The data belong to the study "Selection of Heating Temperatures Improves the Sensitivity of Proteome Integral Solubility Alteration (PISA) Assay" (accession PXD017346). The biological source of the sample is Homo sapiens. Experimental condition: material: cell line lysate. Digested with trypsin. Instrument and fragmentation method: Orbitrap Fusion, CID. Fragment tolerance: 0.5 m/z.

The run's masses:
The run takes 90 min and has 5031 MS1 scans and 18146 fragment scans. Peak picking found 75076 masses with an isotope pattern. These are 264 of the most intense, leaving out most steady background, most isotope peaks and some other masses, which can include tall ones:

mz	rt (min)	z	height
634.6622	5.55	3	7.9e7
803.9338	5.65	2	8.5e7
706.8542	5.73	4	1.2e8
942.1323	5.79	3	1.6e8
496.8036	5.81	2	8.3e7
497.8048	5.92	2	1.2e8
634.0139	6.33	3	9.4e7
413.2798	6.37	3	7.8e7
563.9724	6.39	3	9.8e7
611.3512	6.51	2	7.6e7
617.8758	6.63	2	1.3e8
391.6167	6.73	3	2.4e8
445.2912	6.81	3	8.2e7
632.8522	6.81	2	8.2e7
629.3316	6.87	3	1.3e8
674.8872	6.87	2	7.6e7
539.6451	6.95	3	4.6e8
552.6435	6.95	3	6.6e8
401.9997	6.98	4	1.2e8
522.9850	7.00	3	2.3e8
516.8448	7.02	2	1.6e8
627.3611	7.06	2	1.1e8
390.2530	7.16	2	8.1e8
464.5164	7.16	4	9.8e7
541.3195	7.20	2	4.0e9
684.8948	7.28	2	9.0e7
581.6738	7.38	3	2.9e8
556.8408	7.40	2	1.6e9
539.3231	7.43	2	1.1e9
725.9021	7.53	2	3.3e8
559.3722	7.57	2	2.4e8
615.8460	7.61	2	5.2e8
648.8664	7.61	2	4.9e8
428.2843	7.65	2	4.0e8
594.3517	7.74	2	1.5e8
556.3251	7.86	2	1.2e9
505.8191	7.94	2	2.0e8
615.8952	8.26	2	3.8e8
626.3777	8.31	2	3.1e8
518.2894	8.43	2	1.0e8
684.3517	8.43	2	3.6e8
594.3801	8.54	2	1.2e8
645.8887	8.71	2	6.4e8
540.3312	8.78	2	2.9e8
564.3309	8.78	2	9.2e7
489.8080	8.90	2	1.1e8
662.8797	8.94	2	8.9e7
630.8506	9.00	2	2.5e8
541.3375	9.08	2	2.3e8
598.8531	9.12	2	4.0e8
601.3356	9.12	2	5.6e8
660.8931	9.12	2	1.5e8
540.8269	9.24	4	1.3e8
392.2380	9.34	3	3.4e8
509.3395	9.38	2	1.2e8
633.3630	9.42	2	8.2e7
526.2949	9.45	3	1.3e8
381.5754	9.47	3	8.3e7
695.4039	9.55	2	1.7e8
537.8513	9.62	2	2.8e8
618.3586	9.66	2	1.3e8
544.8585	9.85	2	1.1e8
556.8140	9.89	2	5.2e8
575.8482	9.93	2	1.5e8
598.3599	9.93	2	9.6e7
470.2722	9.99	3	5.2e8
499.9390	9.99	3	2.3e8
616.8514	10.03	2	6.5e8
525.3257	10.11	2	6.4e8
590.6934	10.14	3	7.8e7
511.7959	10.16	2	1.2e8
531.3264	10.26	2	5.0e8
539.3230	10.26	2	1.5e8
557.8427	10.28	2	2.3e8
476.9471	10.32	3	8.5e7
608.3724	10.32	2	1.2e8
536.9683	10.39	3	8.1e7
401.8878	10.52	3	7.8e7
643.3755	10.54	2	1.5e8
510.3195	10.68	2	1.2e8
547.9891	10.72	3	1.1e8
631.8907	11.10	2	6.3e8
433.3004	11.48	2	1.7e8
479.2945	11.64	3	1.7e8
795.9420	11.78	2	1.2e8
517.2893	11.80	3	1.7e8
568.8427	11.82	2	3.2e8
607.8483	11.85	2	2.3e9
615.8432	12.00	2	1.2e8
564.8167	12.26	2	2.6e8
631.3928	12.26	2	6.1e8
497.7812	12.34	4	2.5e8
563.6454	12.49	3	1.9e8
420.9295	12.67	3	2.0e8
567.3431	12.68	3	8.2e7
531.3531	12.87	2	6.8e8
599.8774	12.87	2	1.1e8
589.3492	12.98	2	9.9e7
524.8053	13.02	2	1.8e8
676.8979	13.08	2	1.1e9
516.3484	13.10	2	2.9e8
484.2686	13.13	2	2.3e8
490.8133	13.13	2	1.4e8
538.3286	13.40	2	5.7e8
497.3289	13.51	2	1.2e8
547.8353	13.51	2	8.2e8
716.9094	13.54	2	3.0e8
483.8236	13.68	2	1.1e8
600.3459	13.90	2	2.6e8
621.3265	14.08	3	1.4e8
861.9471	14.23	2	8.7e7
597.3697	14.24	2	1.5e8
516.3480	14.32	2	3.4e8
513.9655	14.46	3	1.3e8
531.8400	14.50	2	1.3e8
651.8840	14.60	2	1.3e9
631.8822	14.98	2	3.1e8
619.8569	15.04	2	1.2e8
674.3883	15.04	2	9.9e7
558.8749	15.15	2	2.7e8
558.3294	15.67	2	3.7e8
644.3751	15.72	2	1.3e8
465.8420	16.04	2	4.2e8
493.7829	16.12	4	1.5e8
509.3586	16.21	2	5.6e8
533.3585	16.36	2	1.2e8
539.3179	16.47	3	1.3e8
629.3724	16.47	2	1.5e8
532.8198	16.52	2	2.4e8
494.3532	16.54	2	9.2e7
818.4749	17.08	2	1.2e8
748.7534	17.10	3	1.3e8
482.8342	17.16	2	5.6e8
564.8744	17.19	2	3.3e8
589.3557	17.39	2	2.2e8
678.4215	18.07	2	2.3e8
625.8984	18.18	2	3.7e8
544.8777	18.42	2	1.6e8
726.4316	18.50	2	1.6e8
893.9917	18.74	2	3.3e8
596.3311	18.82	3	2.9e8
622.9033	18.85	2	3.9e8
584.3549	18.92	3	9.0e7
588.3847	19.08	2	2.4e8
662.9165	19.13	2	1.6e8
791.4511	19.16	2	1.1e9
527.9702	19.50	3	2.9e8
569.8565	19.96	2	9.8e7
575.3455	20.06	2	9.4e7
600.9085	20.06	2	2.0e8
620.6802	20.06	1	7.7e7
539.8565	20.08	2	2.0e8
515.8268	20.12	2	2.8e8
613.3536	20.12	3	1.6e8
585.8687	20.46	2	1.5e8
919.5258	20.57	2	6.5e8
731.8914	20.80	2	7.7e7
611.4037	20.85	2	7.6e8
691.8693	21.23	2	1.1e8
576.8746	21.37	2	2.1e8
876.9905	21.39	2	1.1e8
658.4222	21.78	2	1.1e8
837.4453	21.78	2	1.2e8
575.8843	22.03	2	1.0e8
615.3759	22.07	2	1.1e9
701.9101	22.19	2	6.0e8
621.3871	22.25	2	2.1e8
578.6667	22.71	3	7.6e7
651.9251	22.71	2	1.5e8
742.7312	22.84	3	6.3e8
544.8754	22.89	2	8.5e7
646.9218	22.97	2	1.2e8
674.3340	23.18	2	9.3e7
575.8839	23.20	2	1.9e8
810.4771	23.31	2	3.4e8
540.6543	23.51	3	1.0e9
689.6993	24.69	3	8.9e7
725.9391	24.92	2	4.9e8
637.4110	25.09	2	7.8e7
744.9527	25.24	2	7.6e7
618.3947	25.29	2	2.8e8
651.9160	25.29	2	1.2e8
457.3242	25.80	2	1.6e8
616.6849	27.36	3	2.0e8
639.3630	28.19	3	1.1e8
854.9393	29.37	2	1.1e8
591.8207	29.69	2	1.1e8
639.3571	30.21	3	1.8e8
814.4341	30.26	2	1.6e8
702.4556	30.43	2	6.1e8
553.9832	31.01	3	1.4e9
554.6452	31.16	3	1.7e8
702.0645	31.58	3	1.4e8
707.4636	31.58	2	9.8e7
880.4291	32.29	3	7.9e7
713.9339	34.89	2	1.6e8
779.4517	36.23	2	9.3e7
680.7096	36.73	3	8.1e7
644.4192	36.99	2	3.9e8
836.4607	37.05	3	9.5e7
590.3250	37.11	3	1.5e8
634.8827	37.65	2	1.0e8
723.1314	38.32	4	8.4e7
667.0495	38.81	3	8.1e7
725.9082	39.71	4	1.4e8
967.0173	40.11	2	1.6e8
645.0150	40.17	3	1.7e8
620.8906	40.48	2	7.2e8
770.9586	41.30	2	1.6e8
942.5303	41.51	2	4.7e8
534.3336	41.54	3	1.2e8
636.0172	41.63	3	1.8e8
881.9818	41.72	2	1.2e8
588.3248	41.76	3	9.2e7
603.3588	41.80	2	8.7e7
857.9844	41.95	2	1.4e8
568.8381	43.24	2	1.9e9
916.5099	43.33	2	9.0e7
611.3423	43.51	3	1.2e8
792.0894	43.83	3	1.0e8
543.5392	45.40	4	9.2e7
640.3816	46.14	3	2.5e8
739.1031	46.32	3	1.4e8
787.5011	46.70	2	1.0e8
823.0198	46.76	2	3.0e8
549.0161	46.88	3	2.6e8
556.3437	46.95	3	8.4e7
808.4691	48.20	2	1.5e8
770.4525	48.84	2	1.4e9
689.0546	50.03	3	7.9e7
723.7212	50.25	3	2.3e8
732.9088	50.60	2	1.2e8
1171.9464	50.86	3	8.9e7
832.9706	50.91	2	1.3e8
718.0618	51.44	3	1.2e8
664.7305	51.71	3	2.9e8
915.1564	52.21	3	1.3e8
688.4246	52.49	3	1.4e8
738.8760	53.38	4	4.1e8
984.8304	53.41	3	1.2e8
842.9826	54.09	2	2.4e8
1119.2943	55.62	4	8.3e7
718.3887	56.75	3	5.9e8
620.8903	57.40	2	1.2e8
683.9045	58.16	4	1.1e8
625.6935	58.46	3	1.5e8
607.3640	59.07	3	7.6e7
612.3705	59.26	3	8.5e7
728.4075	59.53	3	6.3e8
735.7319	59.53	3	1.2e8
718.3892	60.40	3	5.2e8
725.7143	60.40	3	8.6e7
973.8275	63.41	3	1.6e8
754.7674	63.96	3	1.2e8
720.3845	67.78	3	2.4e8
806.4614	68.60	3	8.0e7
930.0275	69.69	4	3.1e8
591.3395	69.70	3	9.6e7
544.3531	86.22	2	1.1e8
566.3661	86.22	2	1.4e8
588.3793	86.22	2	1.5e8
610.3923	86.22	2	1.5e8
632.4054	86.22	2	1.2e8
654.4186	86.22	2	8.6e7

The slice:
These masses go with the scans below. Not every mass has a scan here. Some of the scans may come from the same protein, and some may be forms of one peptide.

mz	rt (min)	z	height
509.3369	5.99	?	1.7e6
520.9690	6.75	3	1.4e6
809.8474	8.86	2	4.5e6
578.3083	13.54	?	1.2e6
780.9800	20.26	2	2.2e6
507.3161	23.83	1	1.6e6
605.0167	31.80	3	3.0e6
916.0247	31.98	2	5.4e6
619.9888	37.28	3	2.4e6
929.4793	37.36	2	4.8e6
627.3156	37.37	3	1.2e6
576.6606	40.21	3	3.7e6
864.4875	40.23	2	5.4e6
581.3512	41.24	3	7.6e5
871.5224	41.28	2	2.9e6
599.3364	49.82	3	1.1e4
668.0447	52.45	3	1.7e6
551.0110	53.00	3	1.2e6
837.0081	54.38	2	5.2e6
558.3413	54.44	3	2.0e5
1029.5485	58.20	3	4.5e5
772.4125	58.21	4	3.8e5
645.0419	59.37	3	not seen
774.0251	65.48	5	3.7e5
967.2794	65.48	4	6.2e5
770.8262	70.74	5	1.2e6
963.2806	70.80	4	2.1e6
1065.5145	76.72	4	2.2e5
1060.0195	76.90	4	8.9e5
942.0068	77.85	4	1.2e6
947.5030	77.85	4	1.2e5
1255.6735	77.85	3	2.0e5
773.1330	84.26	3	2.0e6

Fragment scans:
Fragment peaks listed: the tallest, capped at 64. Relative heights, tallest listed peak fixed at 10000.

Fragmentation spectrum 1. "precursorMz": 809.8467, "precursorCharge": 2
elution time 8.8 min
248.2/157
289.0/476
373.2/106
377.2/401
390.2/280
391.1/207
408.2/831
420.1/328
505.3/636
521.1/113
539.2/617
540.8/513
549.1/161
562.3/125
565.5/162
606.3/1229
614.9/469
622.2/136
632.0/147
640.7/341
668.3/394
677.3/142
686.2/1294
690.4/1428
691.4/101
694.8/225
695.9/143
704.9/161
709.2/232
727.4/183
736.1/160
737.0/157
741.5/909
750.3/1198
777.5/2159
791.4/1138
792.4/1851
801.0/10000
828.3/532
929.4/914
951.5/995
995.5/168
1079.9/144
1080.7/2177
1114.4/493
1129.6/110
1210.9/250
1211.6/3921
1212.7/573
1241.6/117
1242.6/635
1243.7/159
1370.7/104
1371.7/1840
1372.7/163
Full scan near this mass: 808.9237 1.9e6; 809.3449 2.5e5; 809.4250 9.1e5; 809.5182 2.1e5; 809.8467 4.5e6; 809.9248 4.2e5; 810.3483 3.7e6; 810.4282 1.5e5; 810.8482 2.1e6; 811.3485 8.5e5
Ions assigned: 248.2 [y2], 377.2 [b1], 390.2 [y3-H2O], 408.2 [y3], 505.3 [b2], 539.2 [y4], 668.3 [y5], 690.4 [b4], 691.4 [b4 isotope], 791.4 [b5], 801.0 [prec-H2O^2], 828.3 [y6], 929.4 [y7], 951.5 [b6], 1114.4 [y9], 1211.6 [b8], 1212.7 [b8 isotope], 1242.6 [y10], 1243.7 [y10 isotope], 1371.7 [b9], 1372.7 [b9 isotope]
Sequence: [TMT6plex]-FQGQTC[Carbamidomethyl]EMC[Carbamidomethyl]QT (very strong, 99%)

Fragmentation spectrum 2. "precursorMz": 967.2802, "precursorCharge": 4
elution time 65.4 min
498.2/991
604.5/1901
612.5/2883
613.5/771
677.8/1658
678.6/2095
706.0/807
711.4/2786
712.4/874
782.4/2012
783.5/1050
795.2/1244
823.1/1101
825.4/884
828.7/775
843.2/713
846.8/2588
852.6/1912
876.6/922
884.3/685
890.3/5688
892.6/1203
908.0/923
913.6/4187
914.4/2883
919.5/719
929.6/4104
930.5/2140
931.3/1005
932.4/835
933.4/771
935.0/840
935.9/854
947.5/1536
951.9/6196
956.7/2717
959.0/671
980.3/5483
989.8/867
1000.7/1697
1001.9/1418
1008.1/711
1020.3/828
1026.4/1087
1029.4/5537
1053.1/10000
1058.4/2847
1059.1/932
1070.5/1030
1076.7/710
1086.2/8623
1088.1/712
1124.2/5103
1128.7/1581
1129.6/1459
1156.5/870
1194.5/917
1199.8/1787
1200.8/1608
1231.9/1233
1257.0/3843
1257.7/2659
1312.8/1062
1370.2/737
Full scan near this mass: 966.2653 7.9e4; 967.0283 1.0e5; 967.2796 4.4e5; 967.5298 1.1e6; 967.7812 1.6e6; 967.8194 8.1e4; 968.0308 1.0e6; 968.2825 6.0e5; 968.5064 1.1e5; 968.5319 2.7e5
Ions assigned: 498.2 [y4], 604.5 [b9^2], 612.5 [y5], 613.5 [y5 isotope], 677.8 [b10^2], 711.4 [y6], 712.4 [y6 isotope], 782.4 [y7], 783.5 [y7 isotope], 876.6 [y17^2], 913.6 [b24^3], 929.6 [y8], 930.5 [y8 isotope], 980.3 [b26^3], 989.8 [b16^2], 1000.7 [y9], 1058.4 [b17^2 or y20^2], 1070.5 [b8], 1128.7 [y10], 1199.8 [y11], 1200.8 [y11 isotope], 1257.0 [y24^2], 1312.8 [y12]
Sequence: [TMT6plex]-VIGTLEEVHM[Oxidation]PQNGINHPGITALAQAFAVNPLLR (very strong, 99%)

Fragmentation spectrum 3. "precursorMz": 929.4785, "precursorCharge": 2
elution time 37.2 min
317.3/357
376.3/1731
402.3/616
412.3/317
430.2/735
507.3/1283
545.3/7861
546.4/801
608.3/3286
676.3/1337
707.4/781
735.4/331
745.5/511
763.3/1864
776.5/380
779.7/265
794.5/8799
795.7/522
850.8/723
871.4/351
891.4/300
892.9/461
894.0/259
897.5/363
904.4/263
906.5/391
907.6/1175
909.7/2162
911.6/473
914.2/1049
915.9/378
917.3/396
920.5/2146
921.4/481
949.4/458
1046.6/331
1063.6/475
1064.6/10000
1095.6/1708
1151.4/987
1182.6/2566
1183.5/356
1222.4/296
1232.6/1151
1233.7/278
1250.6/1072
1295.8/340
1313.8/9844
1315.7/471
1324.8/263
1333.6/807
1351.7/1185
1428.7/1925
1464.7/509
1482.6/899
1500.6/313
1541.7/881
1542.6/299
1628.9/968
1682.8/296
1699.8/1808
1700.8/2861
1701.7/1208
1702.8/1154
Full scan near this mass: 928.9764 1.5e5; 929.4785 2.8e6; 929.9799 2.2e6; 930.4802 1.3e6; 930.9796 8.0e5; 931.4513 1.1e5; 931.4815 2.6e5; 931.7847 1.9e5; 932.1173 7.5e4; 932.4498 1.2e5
Ions assigned: 317.3 [b1], 376.3 [y1], 402.3 [a2], 412.3 [b2-H2O], 430.2 [b2], 507.3 [y2], 545.3 [b3], 546.4 [b3 isotope], 608.3 [y3], 676.3 [b4], 707.4 [y4], 735.4 [a5], 745.5 [b5-H2O], 763.3 [b5], 776.5 [y5-H2O], 794.5 [y5], 795.7 [y5 isotope], 920.5 [prec-H2O^2], 949.4 [b6], 1046.6 [b7-H2O], 1064.6 [b7], 1095.6 [y7], 1151.4 [b8], 1182.6 [y8], 1183.5 [y8 isotope], 1232.6 [b9-H2O], 1233.7 [b9-H2O isotope], 1250.6 [b9], 1295.8 [y9-H2O], 1313.8 [y9], 1333.6 [b10-H2O], 1351.7 [b10], 1428.7 [y10], 1464.7 [b11-H2O], 1482.6 [b11], 1541.7 [y11], 1542.6 [y11 isotope]
Sequence: [TMT6plex]-SIDMSWDSVTMK[TMT6plex] (very strong, 99%)

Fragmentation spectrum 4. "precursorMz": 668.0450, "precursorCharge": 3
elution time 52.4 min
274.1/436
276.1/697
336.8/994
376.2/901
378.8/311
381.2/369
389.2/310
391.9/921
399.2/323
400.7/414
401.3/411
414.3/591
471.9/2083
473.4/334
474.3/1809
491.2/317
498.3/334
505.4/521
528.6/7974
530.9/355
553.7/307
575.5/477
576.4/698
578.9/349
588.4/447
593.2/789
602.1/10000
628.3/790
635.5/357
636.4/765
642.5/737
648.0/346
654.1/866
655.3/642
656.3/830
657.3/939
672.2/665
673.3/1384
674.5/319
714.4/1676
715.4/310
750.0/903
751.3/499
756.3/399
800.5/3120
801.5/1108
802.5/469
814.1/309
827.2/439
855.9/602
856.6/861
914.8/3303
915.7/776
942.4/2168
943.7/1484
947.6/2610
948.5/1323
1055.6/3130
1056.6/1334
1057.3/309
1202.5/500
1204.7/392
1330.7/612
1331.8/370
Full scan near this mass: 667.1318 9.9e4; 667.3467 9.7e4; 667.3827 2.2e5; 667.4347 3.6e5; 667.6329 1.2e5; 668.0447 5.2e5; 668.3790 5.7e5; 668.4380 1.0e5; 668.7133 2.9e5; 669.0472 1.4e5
Ions assigned: 274.1 [y2], 336.8 [y6^2], 471.9 [b7^2], 474.3 [y4], 528.6 [b8^2], 530.9 [y9^2], 575.5 [y5], 588.4 [y10^2], 602.1 [b9^2], 642.5 [b4], 714.4 [b11^2], 800.5 [y7], 801.5 [y7 isotope], 914.8 [b15^2], 942.4 [b7], 947.6 [y8], 948.5 [y8 isotope], 1055.6 [b8], 1056.6 [b8 isotope], 1330.7 [b10], 1331.8 [b10 isotope]
Sequence: [TMT6plex]-ELGLNADLFQPTSLVR (very strong, 99%)

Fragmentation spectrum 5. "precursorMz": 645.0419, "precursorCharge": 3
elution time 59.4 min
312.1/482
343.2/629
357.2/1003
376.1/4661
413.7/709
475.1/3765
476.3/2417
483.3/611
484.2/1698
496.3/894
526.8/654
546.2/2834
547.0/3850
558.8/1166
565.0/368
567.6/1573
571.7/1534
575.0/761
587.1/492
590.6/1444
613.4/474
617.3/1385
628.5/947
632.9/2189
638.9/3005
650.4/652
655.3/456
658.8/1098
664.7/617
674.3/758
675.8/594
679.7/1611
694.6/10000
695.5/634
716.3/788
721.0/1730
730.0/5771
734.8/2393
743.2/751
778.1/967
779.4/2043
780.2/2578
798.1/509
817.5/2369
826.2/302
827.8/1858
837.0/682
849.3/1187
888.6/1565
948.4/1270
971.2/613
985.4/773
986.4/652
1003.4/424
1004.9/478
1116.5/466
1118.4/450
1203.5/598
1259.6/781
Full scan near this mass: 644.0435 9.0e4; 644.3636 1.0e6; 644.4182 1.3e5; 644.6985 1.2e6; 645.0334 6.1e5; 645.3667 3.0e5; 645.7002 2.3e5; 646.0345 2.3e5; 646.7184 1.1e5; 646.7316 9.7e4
Ions assigned: 357.2 [b3-H2O], 376.1 [y1], 475.1 [y2], 546.2 [y3], 558.8 [y8^2 or b9^2], 617.3 [y4], 638.9 [prec-H2O^3], 658.8 [b11^2], 694.6 [b12^2], 721.0 [b13-H2O^2 or y11-NH3^2], 779.4 [b14^2], 780.2 [y12^2], 817.5 [y6], 837.0 [y13^2], 985.4 [b8-H2O], 1003.4 [b8], 1116.5 [b9], 1203.5 [b10]
Sequence: IFNTNNLWISLAAVK[TMT6plex] (very strong, 99%)

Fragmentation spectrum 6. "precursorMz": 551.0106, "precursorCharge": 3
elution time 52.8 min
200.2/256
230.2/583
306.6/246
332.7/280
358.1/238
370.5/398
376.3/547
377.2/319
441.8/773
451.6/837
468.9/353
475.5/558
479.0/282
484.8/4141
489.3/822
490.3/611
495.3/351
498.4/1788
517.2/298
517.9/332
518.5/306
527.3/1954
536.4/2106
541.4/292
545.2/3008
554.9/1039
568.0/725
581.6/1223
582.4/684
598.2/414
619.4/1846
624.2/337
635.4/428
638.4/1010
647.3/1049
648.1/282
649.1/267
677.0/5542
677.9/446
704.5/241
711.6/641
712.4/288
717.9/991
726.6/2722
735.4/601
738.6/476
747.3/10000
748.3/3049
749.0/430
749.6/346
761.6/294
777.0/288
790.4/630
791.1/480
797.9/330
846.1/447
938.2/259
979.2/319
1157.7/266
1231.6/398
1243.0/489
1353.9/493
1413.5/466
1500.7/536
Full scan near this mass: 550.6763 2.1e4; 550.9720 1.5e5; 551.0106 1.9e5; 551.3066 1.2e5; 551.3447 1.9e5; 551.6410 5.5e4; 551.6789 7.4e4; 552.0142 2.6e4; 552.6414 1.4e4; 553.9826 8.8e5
Ions assigned: 358.1 [b1], 376.3 [y1], 489.3 [y2], 541.4 [y7^2], 545.2 [prec-H2O^3], 581.6 [b8^2], 598.2 [y8^2], 638.4 [b9^2 or y9-H2O^2], 647.3 [y9^2]
Sequence: [TMT6plex]-QVITLLNELK[TMT6plex] with a sodium ion in place of a proton (+21.982 Da) (unlocalised) (weak, 40%); alternatively [TMT6plex]-EEM[Oxidation]IGK[TMT6plex]LK[TMT6plex] (very weak, 10%)

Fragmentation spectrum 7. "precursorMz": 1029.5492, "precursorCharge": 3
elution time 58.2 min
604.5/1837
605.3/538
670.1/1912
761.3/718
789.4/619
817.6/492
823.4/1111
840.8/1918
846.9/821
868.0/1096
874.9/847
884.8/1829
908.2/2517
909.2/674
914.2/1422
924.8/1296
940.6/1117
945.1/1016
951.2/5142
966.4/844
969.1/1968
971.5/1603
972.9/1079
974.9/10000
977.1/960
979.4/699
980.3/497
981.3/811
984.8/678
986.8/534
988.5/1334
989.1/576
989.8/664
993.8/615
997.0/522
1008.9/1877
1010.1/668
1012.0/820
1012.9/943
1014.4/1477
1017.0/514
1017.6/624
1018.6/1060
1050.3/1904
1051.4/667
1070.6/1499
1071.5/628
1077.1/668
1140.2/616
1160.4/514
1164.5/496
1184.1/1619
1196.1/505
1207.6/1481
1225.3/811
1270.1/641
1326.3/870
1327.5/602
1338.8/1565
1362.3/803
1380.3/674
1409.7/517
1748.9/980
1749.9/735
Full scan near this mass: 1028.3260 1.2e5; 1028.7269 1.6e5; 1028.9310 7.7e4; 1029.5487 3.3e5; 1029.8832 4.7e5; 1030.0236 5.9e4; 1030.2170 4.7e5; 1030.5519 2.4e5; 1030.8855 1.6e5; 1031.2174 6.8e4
Ions assigned: 604.5 [b9^2], 670.1 [b10^2], 846.9 [b22^3], 868.0 [b14^2], 874.9 [y17^2], 884.8 [b23^3], 908.2 [b24^3], 924.8 [b15^2], 940.6 [y18^2], 951.2 [b25^3], 971.5 [b7], 974.9 [b26^3], 981.3 [b16^2], 988.5 [y10], 1008.9 [y19^2], 1050.3 [b17^2], 1070.6 [b8], 1071.5 [b8 isotope], 1184.1 [b20^2], 1207.6 [b9], 1225.3 [b21-H2O^2], 1326.3 [b23^2], 1338.8 [b10], 1409.7 [y14], 1748.9 [y17], 1749.9 [y17 isotope]
Sequence: [TMT6plex]-VIGTLEEVHMPQNGINHPGITALAQAF (strong, 90%)

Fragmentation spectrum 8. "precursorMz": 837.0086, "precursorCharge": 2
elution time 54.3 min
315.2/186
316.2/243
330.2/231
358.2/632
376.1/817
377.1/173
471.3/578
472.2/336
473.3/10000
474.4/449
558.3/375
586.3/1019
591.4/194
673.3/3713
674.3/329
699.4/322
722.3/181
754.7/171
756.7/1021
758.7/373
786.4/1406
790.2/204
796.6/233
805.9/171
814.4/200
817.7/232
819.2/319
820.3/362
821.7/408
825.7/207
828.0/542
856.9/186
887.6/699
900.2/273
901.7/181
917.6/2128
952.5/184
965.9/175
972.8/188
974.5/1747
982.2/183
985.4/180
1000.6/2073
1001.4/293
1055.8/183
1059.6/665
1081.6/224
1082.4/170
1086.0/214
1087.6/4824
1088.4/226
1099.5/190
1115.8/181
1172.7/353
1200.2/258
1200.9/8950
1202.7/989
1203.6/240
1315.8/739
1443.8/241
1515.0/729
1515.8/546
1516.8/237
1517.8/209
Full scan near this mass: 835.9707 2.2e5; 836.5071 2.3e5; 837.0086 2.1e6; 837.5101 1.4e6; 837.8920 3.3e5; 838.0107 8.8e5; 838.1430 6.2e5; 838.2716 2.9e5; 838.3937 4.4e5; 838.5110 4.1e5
Ions assigned: 330.2 [a1], 358.2 [b1], 376.1 [y1], 377.1 [y1 isotope], 471.3 [b2], 473.3 [y2], 474.4 [y2 isotope], 558.3 [b3], 586.3 [y3], 673.3 [b4], 674.3 [b4 isotope], 699.4 [y4], 756.7 [y5], 786.4 [b5], 828.0 [prec-H2O^2], 887.6 [y6], 917.6 [b6], 974.5 [b7], 1000.6 [y7], 1059.6 [a8], 1087.6 [b8], 1172.7 [a9], 1200.9 [b9], 1202.7 [y9], 1203.6 [y9 isotope], 1315.8 [y10]
Sequence: [TMT6plex]-QISDLMGLIPK[TMT6plex] (very strong, 99%)

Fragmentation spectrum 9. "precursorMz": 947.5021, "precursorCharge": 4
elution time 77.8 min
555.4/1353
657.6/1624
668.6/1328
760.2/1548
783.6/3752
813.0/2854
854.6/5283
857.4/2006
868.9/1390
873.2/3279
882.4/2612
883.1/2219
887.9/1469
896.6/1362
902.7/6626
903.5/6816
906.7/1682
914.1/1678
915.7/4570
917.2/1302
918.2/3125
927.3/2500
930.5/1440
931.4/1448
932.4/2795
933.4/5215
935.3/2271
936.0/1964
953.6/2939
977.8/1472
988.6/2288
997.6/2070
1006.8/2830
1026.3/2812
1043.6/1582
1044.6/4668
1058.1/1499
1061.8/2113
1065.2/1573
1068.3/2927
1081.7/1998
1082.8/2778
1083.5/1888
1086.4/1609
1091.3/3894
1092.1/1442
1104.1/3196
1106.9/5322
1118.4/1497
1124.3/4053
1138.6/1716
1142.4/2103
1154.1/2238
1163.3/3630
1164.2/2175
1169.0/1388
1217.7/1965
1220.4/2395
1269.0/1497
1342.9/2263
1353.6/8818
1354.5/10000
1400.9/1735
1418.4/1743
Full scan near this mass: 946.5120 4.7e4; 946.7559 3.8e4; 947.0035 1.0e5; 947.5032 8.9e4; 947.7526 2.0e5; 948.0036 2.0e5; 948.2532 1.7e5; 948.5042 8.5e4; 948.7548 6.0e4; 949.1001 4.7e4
Ions assigned: 555.4 [b3], 657.6 [y7 or y18-H2O^3], 668.6 [b4], 783.6 [b5], 854.6 [b6], 930.5 [y9], 953.6 [b7], 1043.6 [y10], 1081.7 [b8], 1106.9 [y20^2], 1163.3 [y21^2], 1217.7 [b10-H2O], 1353.6 [y25^2]
Sequence: [TMT6plex]-VLIIDAVQPGNILDSFTVC[Carbamidomethyl]NSHVLC[Carbamidomethyl]IASVPGAR plus a sodium ion in place of a proton (+21.982 Da), site not determined (weak, 40%)

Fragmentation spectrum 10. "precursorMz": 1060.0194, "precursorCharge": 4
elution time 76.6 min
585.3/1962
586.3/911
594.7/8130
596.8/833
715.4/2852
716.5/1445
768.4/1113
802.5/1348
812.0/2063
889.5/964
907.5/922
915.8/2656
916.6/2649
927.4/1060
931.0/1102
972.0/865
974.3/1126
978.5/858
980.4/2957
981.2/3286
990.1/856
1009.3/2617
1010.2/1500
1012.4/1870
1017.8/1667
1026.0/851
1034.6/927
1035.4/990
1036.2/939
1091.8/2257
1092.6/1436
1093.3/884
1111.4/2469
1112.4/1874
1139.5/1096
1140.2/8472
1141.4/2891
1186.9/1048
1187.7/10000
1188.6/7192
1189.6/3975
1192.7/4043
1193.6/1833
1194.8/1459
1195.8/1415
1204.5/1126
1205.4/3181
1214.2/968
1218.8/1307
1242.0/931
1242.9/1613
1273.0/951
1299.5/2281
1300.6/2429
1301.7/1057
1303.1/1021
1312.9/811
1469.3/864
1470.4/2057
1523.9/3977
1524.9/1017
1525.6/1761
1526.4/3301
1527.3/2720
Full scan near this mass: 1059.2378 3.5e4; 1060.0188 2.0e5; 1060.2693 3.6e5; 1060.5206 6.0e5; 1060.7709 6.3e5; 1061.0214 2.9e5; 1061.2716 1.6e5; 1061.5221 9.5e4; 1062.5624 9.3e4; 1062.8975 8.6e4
Ions assigned: 585.3 [y5], 586.3 [y5 isotope], 715.4 [b5], 716.5 [b5 isotope], 802.5 [b6], 889.5 [b7], 927.4 [y8], 1009.3 [b18^2], 1111.4 [y19^2], 1139.5 [y20^2], 1187.7 [y10], 1188.6 [y10 isotope], 1192.7 [b10], 1193.6 [b10 isotope], 1204.5 [b21^2], 1300.6 [y11], 1301.7 [y11 isotope], 1469.3 [b26^2]
Sequence: [TMT6plex]-TLSAISSSTDPTSYDGFGPFM[Oxidation]PGFDIIPYNDLPALER (strong, 90%)

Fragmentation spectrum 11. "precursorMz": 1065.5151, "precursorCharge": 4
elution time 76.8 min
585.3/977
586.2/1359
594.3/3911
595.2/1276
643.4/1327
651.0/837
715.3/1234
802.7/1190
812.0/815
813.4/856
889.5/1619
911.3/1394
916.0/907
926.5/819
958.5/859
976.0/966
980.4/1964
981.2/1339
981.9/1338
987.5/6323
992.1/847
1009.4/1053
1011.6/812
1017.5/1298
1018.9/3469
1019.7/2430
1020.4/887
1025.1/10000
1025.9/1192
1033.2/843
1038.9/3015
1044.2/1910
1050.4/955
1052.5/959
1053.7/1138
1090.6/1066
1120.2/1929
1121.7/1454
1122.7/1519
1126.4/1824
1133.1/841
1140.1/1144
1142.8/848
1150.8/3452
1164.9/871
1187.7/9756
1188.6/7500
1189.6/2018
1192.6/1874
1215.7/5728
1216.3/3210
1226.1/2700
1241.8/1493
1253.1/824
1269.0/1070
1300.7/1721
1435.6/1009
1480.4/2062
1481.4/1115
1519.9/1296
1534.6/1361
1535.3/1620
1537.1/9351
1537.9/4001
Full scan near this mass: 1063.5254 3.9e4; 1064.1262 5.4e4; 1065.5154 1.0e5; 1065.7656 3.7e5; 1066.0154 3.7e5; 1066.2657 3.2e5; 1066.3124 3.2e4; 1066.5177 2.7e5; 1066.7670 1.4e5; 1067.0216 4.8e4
Ions assigned: 585.3 [y5], 594.3 [y10^2], 651.0 [y11^2], 715.3 [b5], 802.7 [b6], 813.4 [y7], 889.5 [b7], 926.5 [y16^2], 958.5 [b8-H2O], 1090.6 [y9], 1150.8 [y20^2], 1187.7 [y10], 1188.6 [y10 isotope], 1192.6 [b10], 1300.7 [y11], 1435.6 [y25^2], 1480.4 [b26^2], 1534.6 [y27^2], 1537.1 [b27^2]
Sequence: [TMT6plex]-TLSAISSSTDPTSYDGFGPFM[Oxidation]PGFDIIPYNDLPALER with a sodium ion in place of a proton (+21.982 Da) (unlocalised) (weak, 40%)

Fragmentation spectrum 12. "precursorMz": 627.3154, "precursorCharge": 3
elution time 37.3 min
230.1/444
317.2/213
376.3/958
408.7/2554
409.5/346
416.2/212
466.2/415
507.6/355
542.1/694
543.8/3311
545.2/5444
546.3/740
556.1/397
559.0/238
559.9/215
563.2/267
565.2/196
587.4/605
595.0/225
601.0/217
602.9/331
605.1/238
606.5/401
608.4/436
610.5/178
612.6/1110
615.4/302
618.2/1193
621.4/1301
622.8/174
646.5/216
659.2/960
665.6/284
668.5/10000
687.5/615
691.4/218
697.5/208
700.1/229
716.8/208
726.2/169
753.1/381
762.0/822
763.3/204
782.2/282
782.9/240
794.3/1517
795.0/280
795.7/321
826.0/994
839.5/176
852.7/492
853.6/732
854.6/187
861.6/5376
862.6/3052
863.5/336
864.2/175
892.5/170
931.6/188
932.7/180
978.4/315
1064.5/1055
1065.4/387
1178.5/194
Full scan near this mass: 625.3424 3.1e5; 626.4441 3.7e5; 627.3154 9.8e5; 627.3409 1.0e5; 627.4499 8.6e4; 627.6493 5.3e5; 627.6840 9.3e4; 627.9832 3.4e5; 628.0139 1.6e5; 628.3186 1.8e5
Against scan 3, this peptide measures about 21.98 Da heavier. Recurring here: scan 3's b1, b3, b5, y1, y3 and y5.
Ions assigned: 317.2 [b1], 376.3 [y1], 543.8 [b7^2], 545.2 [b3], 546.3 [b3 isotope], 587.4 [b8^2], 602.9 [y8^2], 608.4 [y3], 621.4 [prec-H2O^3], 659.2 [y9-H2O^2 or b4-NH3], 668.5 [y9^2], 687.5 [b10^2], 763.3 [b5], 794.3 [y5]
Sequence: [TMT6plex]-SIDMSWDSVTMK[TMT6plex] + a sodium ion in place of a proton (+21.982 Da) (site open) (strong, 90%)

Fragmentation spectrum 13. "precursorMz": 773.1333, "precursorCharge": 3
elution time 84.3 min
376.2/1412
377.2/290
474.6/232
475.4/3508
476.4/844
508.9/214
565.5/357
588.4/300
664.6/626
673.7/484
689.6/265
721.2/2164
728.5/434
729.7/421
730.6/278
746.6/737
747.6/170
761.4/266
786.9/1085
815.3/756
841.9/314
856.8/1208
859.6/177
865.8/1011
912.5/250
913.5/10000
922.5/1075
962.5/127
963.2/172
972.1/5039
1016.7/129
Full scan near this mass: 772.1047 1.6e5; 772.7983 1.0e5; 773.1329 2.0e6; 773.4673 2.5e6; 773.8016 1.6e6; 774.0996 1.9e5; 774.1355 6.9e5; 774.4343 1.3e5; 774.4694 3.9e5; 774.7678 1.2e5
Ions assigned: 376.2 [y1], 377.2 [y1 isotope], 475.4 [y2], 476.4 [y2 isotope], 565.5 [b8^2], 588.4 [y3], 664.6 [b10-H2O^2], 673.7 [b10^2], 689.6 [y4], 721.2 [b11-H2O^2], 728.5 [y5-H2O], 746.6 [y5], 747.6 [y5 isotope], 786.9 [b12^2], 815.3 [b13^2], 856.8 [b14-H2O^2], 859.6 [y6], 865.8 [b14^2], 922.5 [b15^2]
Sequence: [TMT6plex]-C[Carbamidomethyl]TADILLLDTLLGTLVK[TMT6plex] (strong, 90%)

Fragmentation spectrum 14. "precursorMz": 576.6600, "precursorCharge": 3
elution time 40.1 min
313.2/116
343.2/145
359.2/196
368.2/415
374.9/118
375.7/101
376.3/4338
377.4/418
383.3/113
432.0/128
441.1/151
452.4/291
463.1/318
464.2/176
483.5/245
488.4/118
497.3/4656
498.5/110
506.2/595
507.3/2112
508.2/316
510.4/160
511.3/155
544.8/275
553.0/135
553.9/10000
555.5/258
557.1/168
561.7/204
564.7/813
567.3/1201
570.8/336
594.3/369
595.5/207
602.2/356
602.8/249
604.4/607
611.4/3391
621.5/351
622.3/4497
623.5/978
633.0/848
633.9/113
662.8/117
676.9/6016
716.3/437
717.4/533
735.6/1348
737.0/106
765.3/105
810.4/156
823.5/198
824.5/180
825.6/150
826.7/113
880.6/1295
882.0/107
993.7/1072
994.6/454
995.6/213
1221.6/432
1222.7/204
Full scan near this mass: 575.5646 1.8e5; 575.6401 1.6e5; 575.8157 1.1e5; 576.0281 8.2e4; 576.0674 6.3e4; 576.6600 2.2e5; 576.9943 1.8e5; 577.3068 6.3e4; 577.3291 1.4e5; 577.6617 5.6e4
Ions assigned: 368.2 [y4^2], 376.3 [y1], 377.4 [y1 isotope], 497.3 [b7^2], 506.2 [b2], 507.3 [y2], 508.2 [y2 isotope], 544.8 [b8-H2O^2], 553.9 [b8^2], 570.8 [prec-H2O^3], 604.4 [y3-H2O], 611.4 [b9^2], 622.3 [y3], 623.5 [y3 isotope], 676.9 [b10^2], 717.4 [y4-H2O], 735.6 [y4], 880.6 [b6], 993.7 [b7], 994.6 [b7 isotope], 1221.6 [b9]
Sequence: [TMT6plex]-YITGTDILDMK[TMT6plex] (very strong, 99%)

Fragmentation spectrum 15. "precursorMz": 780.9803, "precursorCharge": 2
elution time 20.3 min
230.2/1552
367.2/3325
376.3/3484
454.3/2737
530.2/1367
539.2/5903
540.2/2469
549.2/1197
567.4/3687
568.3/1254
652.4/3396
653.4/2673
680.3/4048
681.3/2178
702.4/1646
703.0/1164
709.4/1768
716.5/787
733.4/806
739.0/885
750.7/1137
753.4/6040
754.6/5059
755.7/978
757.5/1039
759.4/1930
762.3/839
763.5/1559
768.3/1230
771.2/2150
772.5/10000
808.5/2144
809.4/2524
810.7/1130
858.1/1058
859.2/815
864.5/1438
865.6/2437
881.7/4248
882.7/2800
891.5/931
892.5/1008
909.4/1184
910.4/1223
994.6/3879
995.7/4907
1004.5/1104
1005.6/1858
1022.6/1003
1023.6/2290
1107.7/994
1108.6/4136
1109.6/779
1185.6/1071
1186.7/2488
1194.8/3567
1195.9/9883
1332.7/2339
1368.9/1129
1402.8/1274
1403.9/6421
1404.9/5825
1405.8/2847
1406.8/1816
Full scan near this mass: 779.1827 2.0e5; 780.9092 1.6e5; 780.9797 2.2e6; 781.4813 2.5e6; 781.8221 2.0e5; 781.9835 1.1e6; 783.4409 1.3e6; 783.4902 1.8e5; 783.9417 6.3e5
Ions assigned: 367.2 [b1], 376.3 [y1], 454.3 [b2], 539.2 [y2 or a3], 567.4 [b3], 568.3 [b3 isotope], 652.4 [y3], 680.3 [b4], 681.3 [b4 isotope], 753.4 [y4], 808.5 [b5], 864.5 [y5-NH3], 881.7 [y5], 882.7 [y5 isotope], 891.5 [b6-H2O], 892.5 [b6-NH3], 994.6 [y6], 1005.6 [b7-NH3], 1022.6 [b7], 1107.7 [y7], 1185.6 [b8], 1194.8 [y8]
Sequence: [TMT6plex]-HSLLQTLYK[TMT6plex] (very strong, 99%)

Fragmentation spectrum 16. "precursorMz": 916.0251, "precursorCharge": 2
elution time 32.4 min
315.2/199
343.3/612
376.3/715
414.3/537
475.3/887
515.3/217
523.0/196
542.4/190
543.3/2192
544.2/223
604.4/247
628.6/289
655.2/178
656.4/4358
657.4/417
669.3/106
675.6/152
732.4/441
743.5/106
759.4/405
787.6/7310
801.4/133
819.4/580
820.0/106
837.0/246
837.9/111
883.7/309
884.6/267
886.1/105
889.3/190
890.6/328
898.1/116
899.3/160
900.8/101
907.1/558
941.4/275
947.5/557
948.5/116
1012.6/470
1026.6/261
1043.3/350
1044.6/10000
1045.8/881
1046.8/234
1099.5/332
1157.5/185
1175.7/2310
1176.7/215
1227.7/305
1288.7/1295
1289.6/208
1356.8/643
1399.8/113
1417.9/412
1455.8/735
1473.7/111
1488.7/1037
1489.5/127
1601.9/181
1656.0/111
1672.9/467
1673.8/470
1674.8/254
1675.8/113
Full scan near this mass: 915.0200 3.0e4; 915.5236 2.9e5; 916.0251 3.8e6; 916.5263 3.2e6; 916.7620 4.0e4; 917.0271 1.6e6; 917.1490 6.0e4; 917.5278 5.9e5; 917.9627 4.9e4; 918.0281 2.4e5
Ions assigned: 343.3 [b1], 376.3 [y1], 414.3 [b2], 475.3 [y2], 515.3 [a3], 543.3 [b3], 544.2 [b3 isotope], 604.4 [y3], 628.6 [a4], 656.4 [b4], 732.4 [y5], 759.4 [a5], 787.6 [b5], 819.4 [y6], 890.6 [y7], 907.1 [prec-H2O^2], 941.4 [b7], 947.5 [y8], 948.5 [y8 isotope], 1012.6 [b8], 1026.6 [y9-H2O], 1044.6 [y9], 1045.8 [y9 isotope], 1099.5 [b9], 1175.7 [y10], 1176.7 [y10 isotope], 1227.7 [b11], 1288.7 [y11], 1289.6 [y11 isotope], 1356.8 [b12], 1417.9 [y12], 1455.8 [b13], 1488.7 [y13]
Sequence: [TMT6plex]-IAELMPGASGAEVK[TMT6plex] (very strong, 99%)

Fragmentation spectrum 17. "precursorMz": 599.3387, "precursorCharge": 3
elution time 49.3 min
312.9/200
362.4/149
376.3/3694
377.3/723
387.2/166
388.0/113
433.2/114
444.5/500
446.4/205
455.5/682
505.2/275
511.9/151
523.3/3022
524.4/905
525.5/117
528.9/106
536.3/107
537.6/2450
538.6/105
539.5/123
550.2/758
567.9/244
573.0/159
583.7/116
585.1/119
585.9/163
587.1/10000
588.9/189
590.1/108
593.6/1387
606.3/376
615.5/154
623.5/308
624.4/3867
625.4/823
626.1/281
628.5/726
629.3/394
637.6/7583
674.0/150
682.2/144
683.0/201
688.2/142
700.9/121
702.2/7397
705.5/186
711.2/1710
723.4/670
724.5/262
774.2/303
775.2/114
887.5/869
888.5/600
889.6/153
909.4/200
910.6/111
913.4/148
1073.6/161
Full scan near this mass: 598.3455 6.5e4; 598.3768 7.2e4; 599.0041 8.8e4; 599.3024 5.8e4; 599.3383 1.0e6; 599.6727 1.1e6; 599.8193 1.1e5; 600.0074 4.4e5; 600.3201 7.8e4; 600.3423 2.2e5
Ions assigned: 312.9 [y3^2], 376.3 [y1], 444.5 [b5^2], 446.4 [y5-H2O^2], 455.5 [y5^2], 537.6 [b6^2], 587.1 [b7^2], 593.6 [prec-H2O^3], 606.3 [y3-H2O], 624.4 [y3], 625.4 [y3 isotope], 711.2 [b9^2], 723.4 [y4], 724.5 [y4 isotope], 887.5 [b5], 888.5 [b5 isotope], 909.4 [y5], 910.6 [y5 isotope]
Sequence: [TMT6plex]-M[Oxidation]FLHLWVM[Oxidation]TK[TMT6plex] (strong, 95%)

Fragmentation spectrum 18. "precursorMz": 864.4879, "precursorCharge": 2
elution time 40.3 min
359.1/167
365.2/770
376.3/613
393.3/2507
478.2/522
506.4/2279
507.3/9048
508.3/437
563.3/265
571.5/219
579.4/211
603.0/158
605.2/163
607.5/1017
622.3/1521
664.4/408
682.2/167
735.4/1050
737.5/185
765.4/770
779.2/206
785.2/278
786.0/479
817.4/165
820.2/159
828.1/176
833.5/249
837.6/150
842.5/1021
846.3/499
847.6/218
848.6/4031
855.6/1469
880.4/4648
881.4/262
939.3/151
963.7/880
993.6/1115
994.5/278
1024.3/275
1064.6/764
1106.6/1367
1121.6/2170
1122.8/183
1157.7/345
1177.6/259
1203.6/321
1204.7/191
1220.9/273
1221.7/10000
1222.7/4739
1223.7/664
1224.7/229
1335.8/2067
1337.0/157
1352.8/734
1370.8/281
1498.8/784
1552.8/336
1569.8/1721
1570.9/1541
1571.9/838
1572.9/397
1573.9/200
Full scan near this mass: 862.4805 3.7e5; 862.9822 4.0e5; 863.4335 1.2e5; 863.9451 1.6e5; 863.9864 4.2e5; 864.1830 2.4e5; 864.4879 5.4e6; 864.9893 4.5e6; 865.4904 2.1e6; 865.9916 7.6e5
The same neutral mass as scan 14, in a different charge state and at about the same time. The peaks in common include scan 14's b2, b6, b7, b9, y1, y2, y3 and y4.
Ions assigned: 365.2 [a1], 376.3 [y1], 393.3 [b1], 478.2 [a2], 506.4 [b2], 507.3 [y2], 508.3 [y2 isotope], 579.4 [a3], 607.5 [b3], 622.3 [y3], 664.4 [b4], 735.4 [y4], 765.4 [b5], 848.6 [y5], 855.6 [prec-H2O^2], 880.4 [b6], 881.4 [b6 isotope], 963.7 [y6], 993.6 [b7], 994.5 [b7 isotope], 1064.6 [y7], 1106.6 [b8], 1121.6 [y8], 1122.8 [y8 isotope], 1203.6 [b9-H2O], 1221.7 [b9], 1222.7 [y9], 1223.7 [y9 isotope], 1335.8 [y10], 1352.8 [b10]
Sequence: [TMT6plex]-YITGTDILDMK[TMT6plex] (very strong, 99%)

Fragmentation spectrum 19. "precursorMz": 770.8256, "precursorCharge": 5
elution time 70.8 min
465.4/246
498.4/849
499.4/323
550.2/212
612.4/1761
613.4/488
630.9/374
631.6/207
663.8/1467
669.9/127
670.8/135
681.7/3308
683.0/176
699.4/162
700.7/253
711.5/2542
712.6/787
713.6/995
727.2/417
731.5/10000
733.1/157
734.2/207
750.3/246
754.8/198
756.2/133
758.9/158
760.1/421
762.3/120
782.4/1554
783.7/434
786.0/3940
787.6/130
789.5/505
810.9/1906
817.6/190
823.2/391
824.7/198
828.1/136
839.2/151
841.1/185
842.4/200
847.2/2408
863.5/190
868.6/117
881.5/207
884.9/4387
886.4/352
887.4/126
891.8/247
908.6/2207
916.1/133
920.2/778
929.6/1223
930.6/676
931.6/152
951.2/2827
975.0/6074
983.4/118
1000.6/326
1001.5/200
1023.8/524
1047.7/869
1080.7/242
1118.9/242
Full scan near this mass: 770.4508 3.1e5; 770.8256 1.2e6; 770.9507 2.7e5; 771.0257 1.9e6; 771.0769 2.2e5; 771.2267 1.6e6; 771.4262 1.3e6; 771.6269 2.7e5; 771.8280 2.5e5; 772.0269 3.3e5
Compared with scan 2, this peptide measures about 16.00 Da lighter. The peaks in common include scan 2's y4, y5, y6, y8 and y9. Shifted by that mass, divided by the ion's charge: scan 2's b26^3 to 975.0.
Ions assigned: 465.4 [y8^2], 498.4 [y4], 612.4 [y5], 613.4 [y5 isotope], 711.5 [y6], 712.6 [y6 isotope], 713.6 [b5], 782.4 [y7 or b12^2], 842.4 [b6], 847.2 [b22^3], 884.9 [b23^3], 929.6 [y8], 930.6 [y8 isotope], 951.2 [b25^3], 975.0 [b26^3], 1000.6 [y9], 1001.5 [y9 isotope]
Sequence: [TMT6plex]-VIGTLEEVHMPQNGINHPGITALAQAFAVNPLLR (very strong, 99%)

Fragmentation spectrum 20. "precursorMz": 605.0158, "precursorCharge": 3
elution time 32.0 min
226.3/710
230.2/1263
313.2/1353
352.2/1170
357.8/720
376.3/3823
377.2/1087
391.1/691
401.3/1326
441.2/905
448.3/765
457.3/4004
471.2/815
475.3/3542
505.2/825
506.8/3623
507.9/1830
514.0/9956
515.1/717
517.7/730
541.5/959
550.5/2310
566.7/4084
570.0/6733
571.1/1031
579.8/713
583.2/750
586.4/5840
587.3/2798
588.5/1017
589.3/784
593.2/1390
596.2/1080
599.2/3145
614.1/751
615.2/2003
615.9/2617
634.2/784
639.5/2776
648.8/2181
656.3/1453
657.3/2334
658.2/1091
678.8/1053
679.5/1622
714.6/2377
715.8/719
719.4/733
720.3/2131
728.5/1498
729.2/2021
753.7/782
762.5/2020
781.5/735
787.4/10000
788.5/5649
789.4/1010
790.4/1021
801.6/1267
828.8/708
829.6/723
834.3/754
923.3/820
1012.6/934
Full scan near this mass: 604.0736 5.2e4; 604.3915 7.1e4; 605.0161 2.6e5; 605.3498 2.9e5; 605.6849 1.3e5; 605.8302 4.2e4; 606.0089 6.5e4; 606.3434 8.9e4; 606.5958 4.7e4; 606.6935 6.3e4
Against scan 16, the neutral mass is about 18.01 Da lighter. The peaks in common include that scan's b4, b5, b8, y1 and y2. Shifted by that mass: scan 16's y3 to 586.4, y6 to 801.6.
Ions assigned: 357.8 [y5^2], 376.3 [y1], 377.2 [y1 isotope], 401.3 [y6^2], 457.3 [y2-H2O], 471.2 [b7^2], 475.3 [y2], 506.8 [b8^2], 514.0 [y9^2], 541.5 [b9-H2O^2], 550.5 [b9^2], 570.0 [b10-H2O^2], 579.8 [y10^2], 586.4 [y3], 587.3 [y3 isotope], 599.2 [prec-H2O^3], 656.3 [b4], 657.3 [y4], 658.2 [y4 isotope], 719.4 [b13^2], 787.4 [b5], 788.5 [b5 isotope], 801.6 [y6], 1012.6 [b8]
Sequence: [TMT6plex]-IAELMPGASGAE[Dehydrated]VK[TMT6plex] (moderate, 80%)

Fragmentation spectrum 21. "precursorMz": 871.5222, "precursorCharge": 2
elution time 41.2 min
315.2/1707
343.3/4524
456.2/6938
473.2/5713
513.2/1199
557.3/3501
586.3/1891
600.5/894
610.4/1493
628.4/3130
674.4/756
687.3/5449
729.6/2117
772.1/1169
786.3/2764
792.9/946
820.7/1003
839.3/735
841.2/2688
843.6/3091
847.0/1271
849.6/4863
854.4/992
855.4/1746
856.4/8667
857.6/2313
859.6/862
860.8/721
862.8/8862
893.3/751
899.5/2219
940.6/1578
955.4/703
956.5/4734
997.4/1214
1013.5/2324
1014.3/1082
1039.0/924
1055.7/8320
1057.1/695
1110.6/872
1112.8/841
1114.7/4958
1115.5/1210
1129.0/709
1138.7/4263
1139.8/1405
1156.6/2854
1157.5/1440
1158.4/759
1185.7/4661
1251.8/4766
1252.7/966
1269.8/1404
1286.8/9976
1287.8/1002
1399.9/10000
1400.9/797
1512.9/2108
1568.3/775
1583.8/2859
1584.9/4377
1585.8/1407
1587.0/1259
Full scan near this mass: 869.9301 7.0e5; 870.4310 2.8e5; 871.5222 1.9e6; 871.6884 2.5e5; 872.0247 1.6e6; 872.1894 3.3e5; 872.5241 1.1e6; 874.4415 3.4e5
Ions assigned: 315.2 [a1], 343.3 [b1], 456.2 [b2], 473.2 [y4], 557.3 [b3], 586.3 [y5], 600.5 [a4], 610.4 [b4-H2O], 628.4 [b4], 687.3 [y6], 729.6 [b5], 786.3 [y7], 843.6 [b6], 862.8 [prec-H2O^2], 899.5 [y8], 956.5 [b7], 1013.5 [y9], 1014.3 [y9 isotope], 1055.7 [b8], 1114.7 [y10], 1115.5 [y10 isotope], 1138.7 [b9-H2O], 1139.8 [b9-H2O isotope], 1156.6 [b9], 1157.5 [b9 isotope], 1185.7 [y11], 1251.8 [b10-H2O], 1252.7 [b10-H2O isotope], 1269.8 [b10], 1286.8 [y12], 1287.8 [y12 isotope], 1399.9 [y13], 1400.9 [y13 isotope]
Sequence: [TMT6plex]-LLTATNLVTLPNSR (very strong, 99%)

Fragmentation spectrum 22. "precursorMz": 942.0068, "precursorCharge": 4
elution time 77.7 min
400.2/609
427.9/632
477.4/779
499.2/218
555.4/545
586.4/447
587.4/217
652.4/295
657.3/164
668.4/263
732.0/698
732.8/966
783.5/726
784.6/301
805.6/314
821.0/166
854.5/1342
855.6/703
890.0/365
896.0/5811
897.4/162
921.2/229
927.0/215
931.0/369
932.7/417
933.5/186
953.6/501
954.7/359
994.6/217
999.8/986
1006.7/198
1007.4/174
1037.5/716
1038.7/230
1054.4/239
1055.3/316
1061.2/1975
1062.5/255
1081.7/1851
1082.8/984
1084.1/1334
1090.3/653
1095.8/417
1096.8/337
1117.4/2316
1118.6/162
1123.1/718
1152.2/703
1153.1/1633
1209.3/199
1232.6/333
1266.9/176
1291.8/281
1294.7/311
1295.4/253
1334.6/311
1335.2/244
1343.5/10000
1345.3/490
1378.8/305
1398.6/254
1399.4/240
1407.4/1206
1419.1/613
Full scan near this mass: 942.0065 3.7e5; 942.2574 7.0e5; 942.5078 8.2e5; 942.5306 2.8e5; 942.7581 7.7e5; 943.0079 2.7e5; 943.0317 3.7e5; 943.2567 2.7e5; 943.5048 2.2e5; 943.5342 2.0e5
Ions assigned: 400.2 [y4], 499.2 [y5], 555.4 [b3], 586.4 [y6], 587.4 [y6 isotope], 668.4 [b4], 783.5 [b5], 784.6 [b5 isotope], 854.5 [b6], 855.6 [b6 isotope], 921.2 [y17^2], 953.6 [b7], 954.7 [b7 isotope], 994.6 [y18^2], 1081.7 [b8], 1082.8 [b8 isotope], 1095.8 [y20^2], 1152.2 [y21^2]
Sequence: [TMT6plex]-VLIIDAVQPGNILDSFTVC[Carbamidomethyl]NSHVLC[Carbamidomethyl]IASVPGAR (very strong, 99%)

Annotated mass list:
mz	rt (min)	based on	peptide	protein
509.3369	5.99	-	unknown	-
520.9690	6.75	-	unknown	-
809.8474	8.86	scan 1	[TMT6plex]-FQGQTC[Carbamidomethyl]EMC[Carbamidomethyl]QT	ITGB1
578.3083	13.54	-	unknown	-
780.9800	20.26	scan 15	[TMT6plex]-HSLLQTLYK[TMT6plex]	RANGAP1
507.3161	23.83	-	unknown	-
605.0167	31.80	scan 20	[TMT6plex]-IAELMPGASGAE[Dehydrated]VK[TMT6plex] (uncertain)	PSMC5, if the peptide is right
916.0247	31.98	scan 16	[TMT6plex]-IAELMPGASGAEVK[TMT6plex]	PSMC5
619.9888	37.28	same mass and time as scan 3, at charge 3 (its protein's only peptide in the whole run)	[TMT6plex]-SIDMSWDSVTMK[TMT6plex]	PUF60 (rests on one peptide)
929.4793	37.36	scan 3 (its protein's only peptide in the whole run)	[TMT6plex]-SIDMSWDSVTMK[TMT6plex]	PUF60 (rests on one peptide)
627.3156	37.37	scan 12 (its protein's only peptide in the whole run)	[TMT6plex]-SIDMSWDSVTMK[TMT6plex], carrying a sodium ion in place of a proton (+21.982 Da) at an undetermined site	PUF60 (rests on one peptide)
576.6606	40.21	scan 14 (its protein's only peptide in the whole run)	[TMT6plex]-YITGTDILDMK[TMT6plex]	TMED5 (rests on one peptide)
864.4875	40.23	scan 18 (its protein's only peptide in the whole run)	[TMT6plex]-YITGTDILDMK[TMT6plex]	TMED5 (rests on one peptide)
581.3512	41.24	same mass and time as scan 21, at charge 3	[TMT6plex]-LLTATNLVTLPNSR	UBR5
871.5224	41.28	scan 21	[TMT6plex]-LLTATNLVTLPNSR	UBR5
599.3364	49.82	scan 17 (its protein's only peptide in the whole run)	[TMT6plex]-M[Oxidation]FLHLWVM[Oxidation]TK[TMT6plex]	MSMB (rests on one peptide)
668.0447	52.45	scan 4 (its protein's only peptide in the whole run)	[TMT6plex]-ELGLNADLFQPTSLVR	HECTD3 (rests on one peptide)
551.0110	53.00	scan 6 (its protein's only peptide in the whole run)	[TMT6plex]-QVITLLNELK[TMT6plex] and a sodium ion in place of a proton (+21.982 Da), position not fixed by the fragments (only a guess)	ACAA1, if the peptide is right (rests on one peptide)
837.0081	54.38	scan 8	[TMT6plex]-QISDLMGLIPK[TMT6plex]	UBR5
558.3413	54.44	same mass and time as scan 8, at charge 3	[TMT6plex]-QISDLMGLIPK[TMT6plex]	UBR5
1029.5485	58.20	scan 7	[TMT6plex]-VIGTLEEVHMPQNGINHPGITALAQAF	RANGAP1
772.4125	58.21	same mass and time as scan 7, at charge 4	[TMT6plex]-VIGTLEEVHMPQNGINHPGITALAQAF	RANGAP1
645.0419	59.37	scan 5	IFNTNNLWISLAAVK[TMT6plex]	UGP2
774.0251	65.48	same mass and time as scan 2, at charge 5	[TMT6plex]-VIGTLEEVHM[Oxidation]PQNGINHPGITALAQAFAVNPLLR	RANGAP1
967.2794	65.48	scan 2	[TMT6plex]-VIGTLEEVHM[Oxidation]PQNGINHPGITALAQAFAVNPLLR	RANGAP1
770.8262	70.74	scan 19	[TMT6plex]-VIGTLEEVHMPQNGINHPGITALAQAFAVNPLLR	RANGAP1
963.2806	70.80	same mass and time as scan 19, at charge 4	[TMT6plex]-VIGTLEEVHMPQNGINHPGITALAQAFAVNPLLR	RANGAP1
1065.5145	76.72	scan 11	[TMT6plex]-TLSAISSSTDPTSYDGFGPFM[Oxidation]PGFDIIPYNDLPALER and a sodium ion in place of a proton (+21.982 Da), position not fixed by the fragments (only a guess)	OAT, if the peptide is right
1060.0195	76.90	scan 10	[TMT6plex]-TLSAISSSTDPTSYDGFGPFM[Oxidation]PGFDIIPYNDLPALER	OAT
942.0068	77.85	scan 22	[TMT6plex]-VLIIDAVQPGNILDSFTVC[Carbamidomethyl]NSHVLC[Carbamidomethyl]IASVPGAR	SPAG9
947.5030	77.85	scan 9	[TMT6plex]-VLIIDAVQPGNILDSFTVC[Carbamidomethyl]NSHVLC[Carbamidomethyl]IASVPGAR plus a sodium ion in place of a proton (+21.982 Da), site not determined (only a guess)	SPAG9, if the peptide is right
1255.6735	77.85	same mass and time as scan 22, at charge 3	[TMT6plex]-VLIIDAVQPGNILDSFTVC[Carbamidomethyl]NSHVLC[Carbamidomethyl]IASVPGAR	SPAG9
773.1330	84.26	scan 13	[TMT6plex]-C[Carbamidomethyl]TADILLLDTLLGTLVK[TMT6plex]	UBR5

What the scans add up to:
- Scans 2, 7, 15 and 19: 3 peptides of Ran GTPase-activating protein 1 (RANGAP1, P46060). These scans cover residues 206-239 and 578-586 of its 587 residues.
- Scans 8, 13 and 21: 3 peptides of E3 ubiquitin-protein ligase UBR5 (UBR5, O95071). These scans cover residues 1258-1271, 1391-1407 and 1794-1804 of its 2799 residues.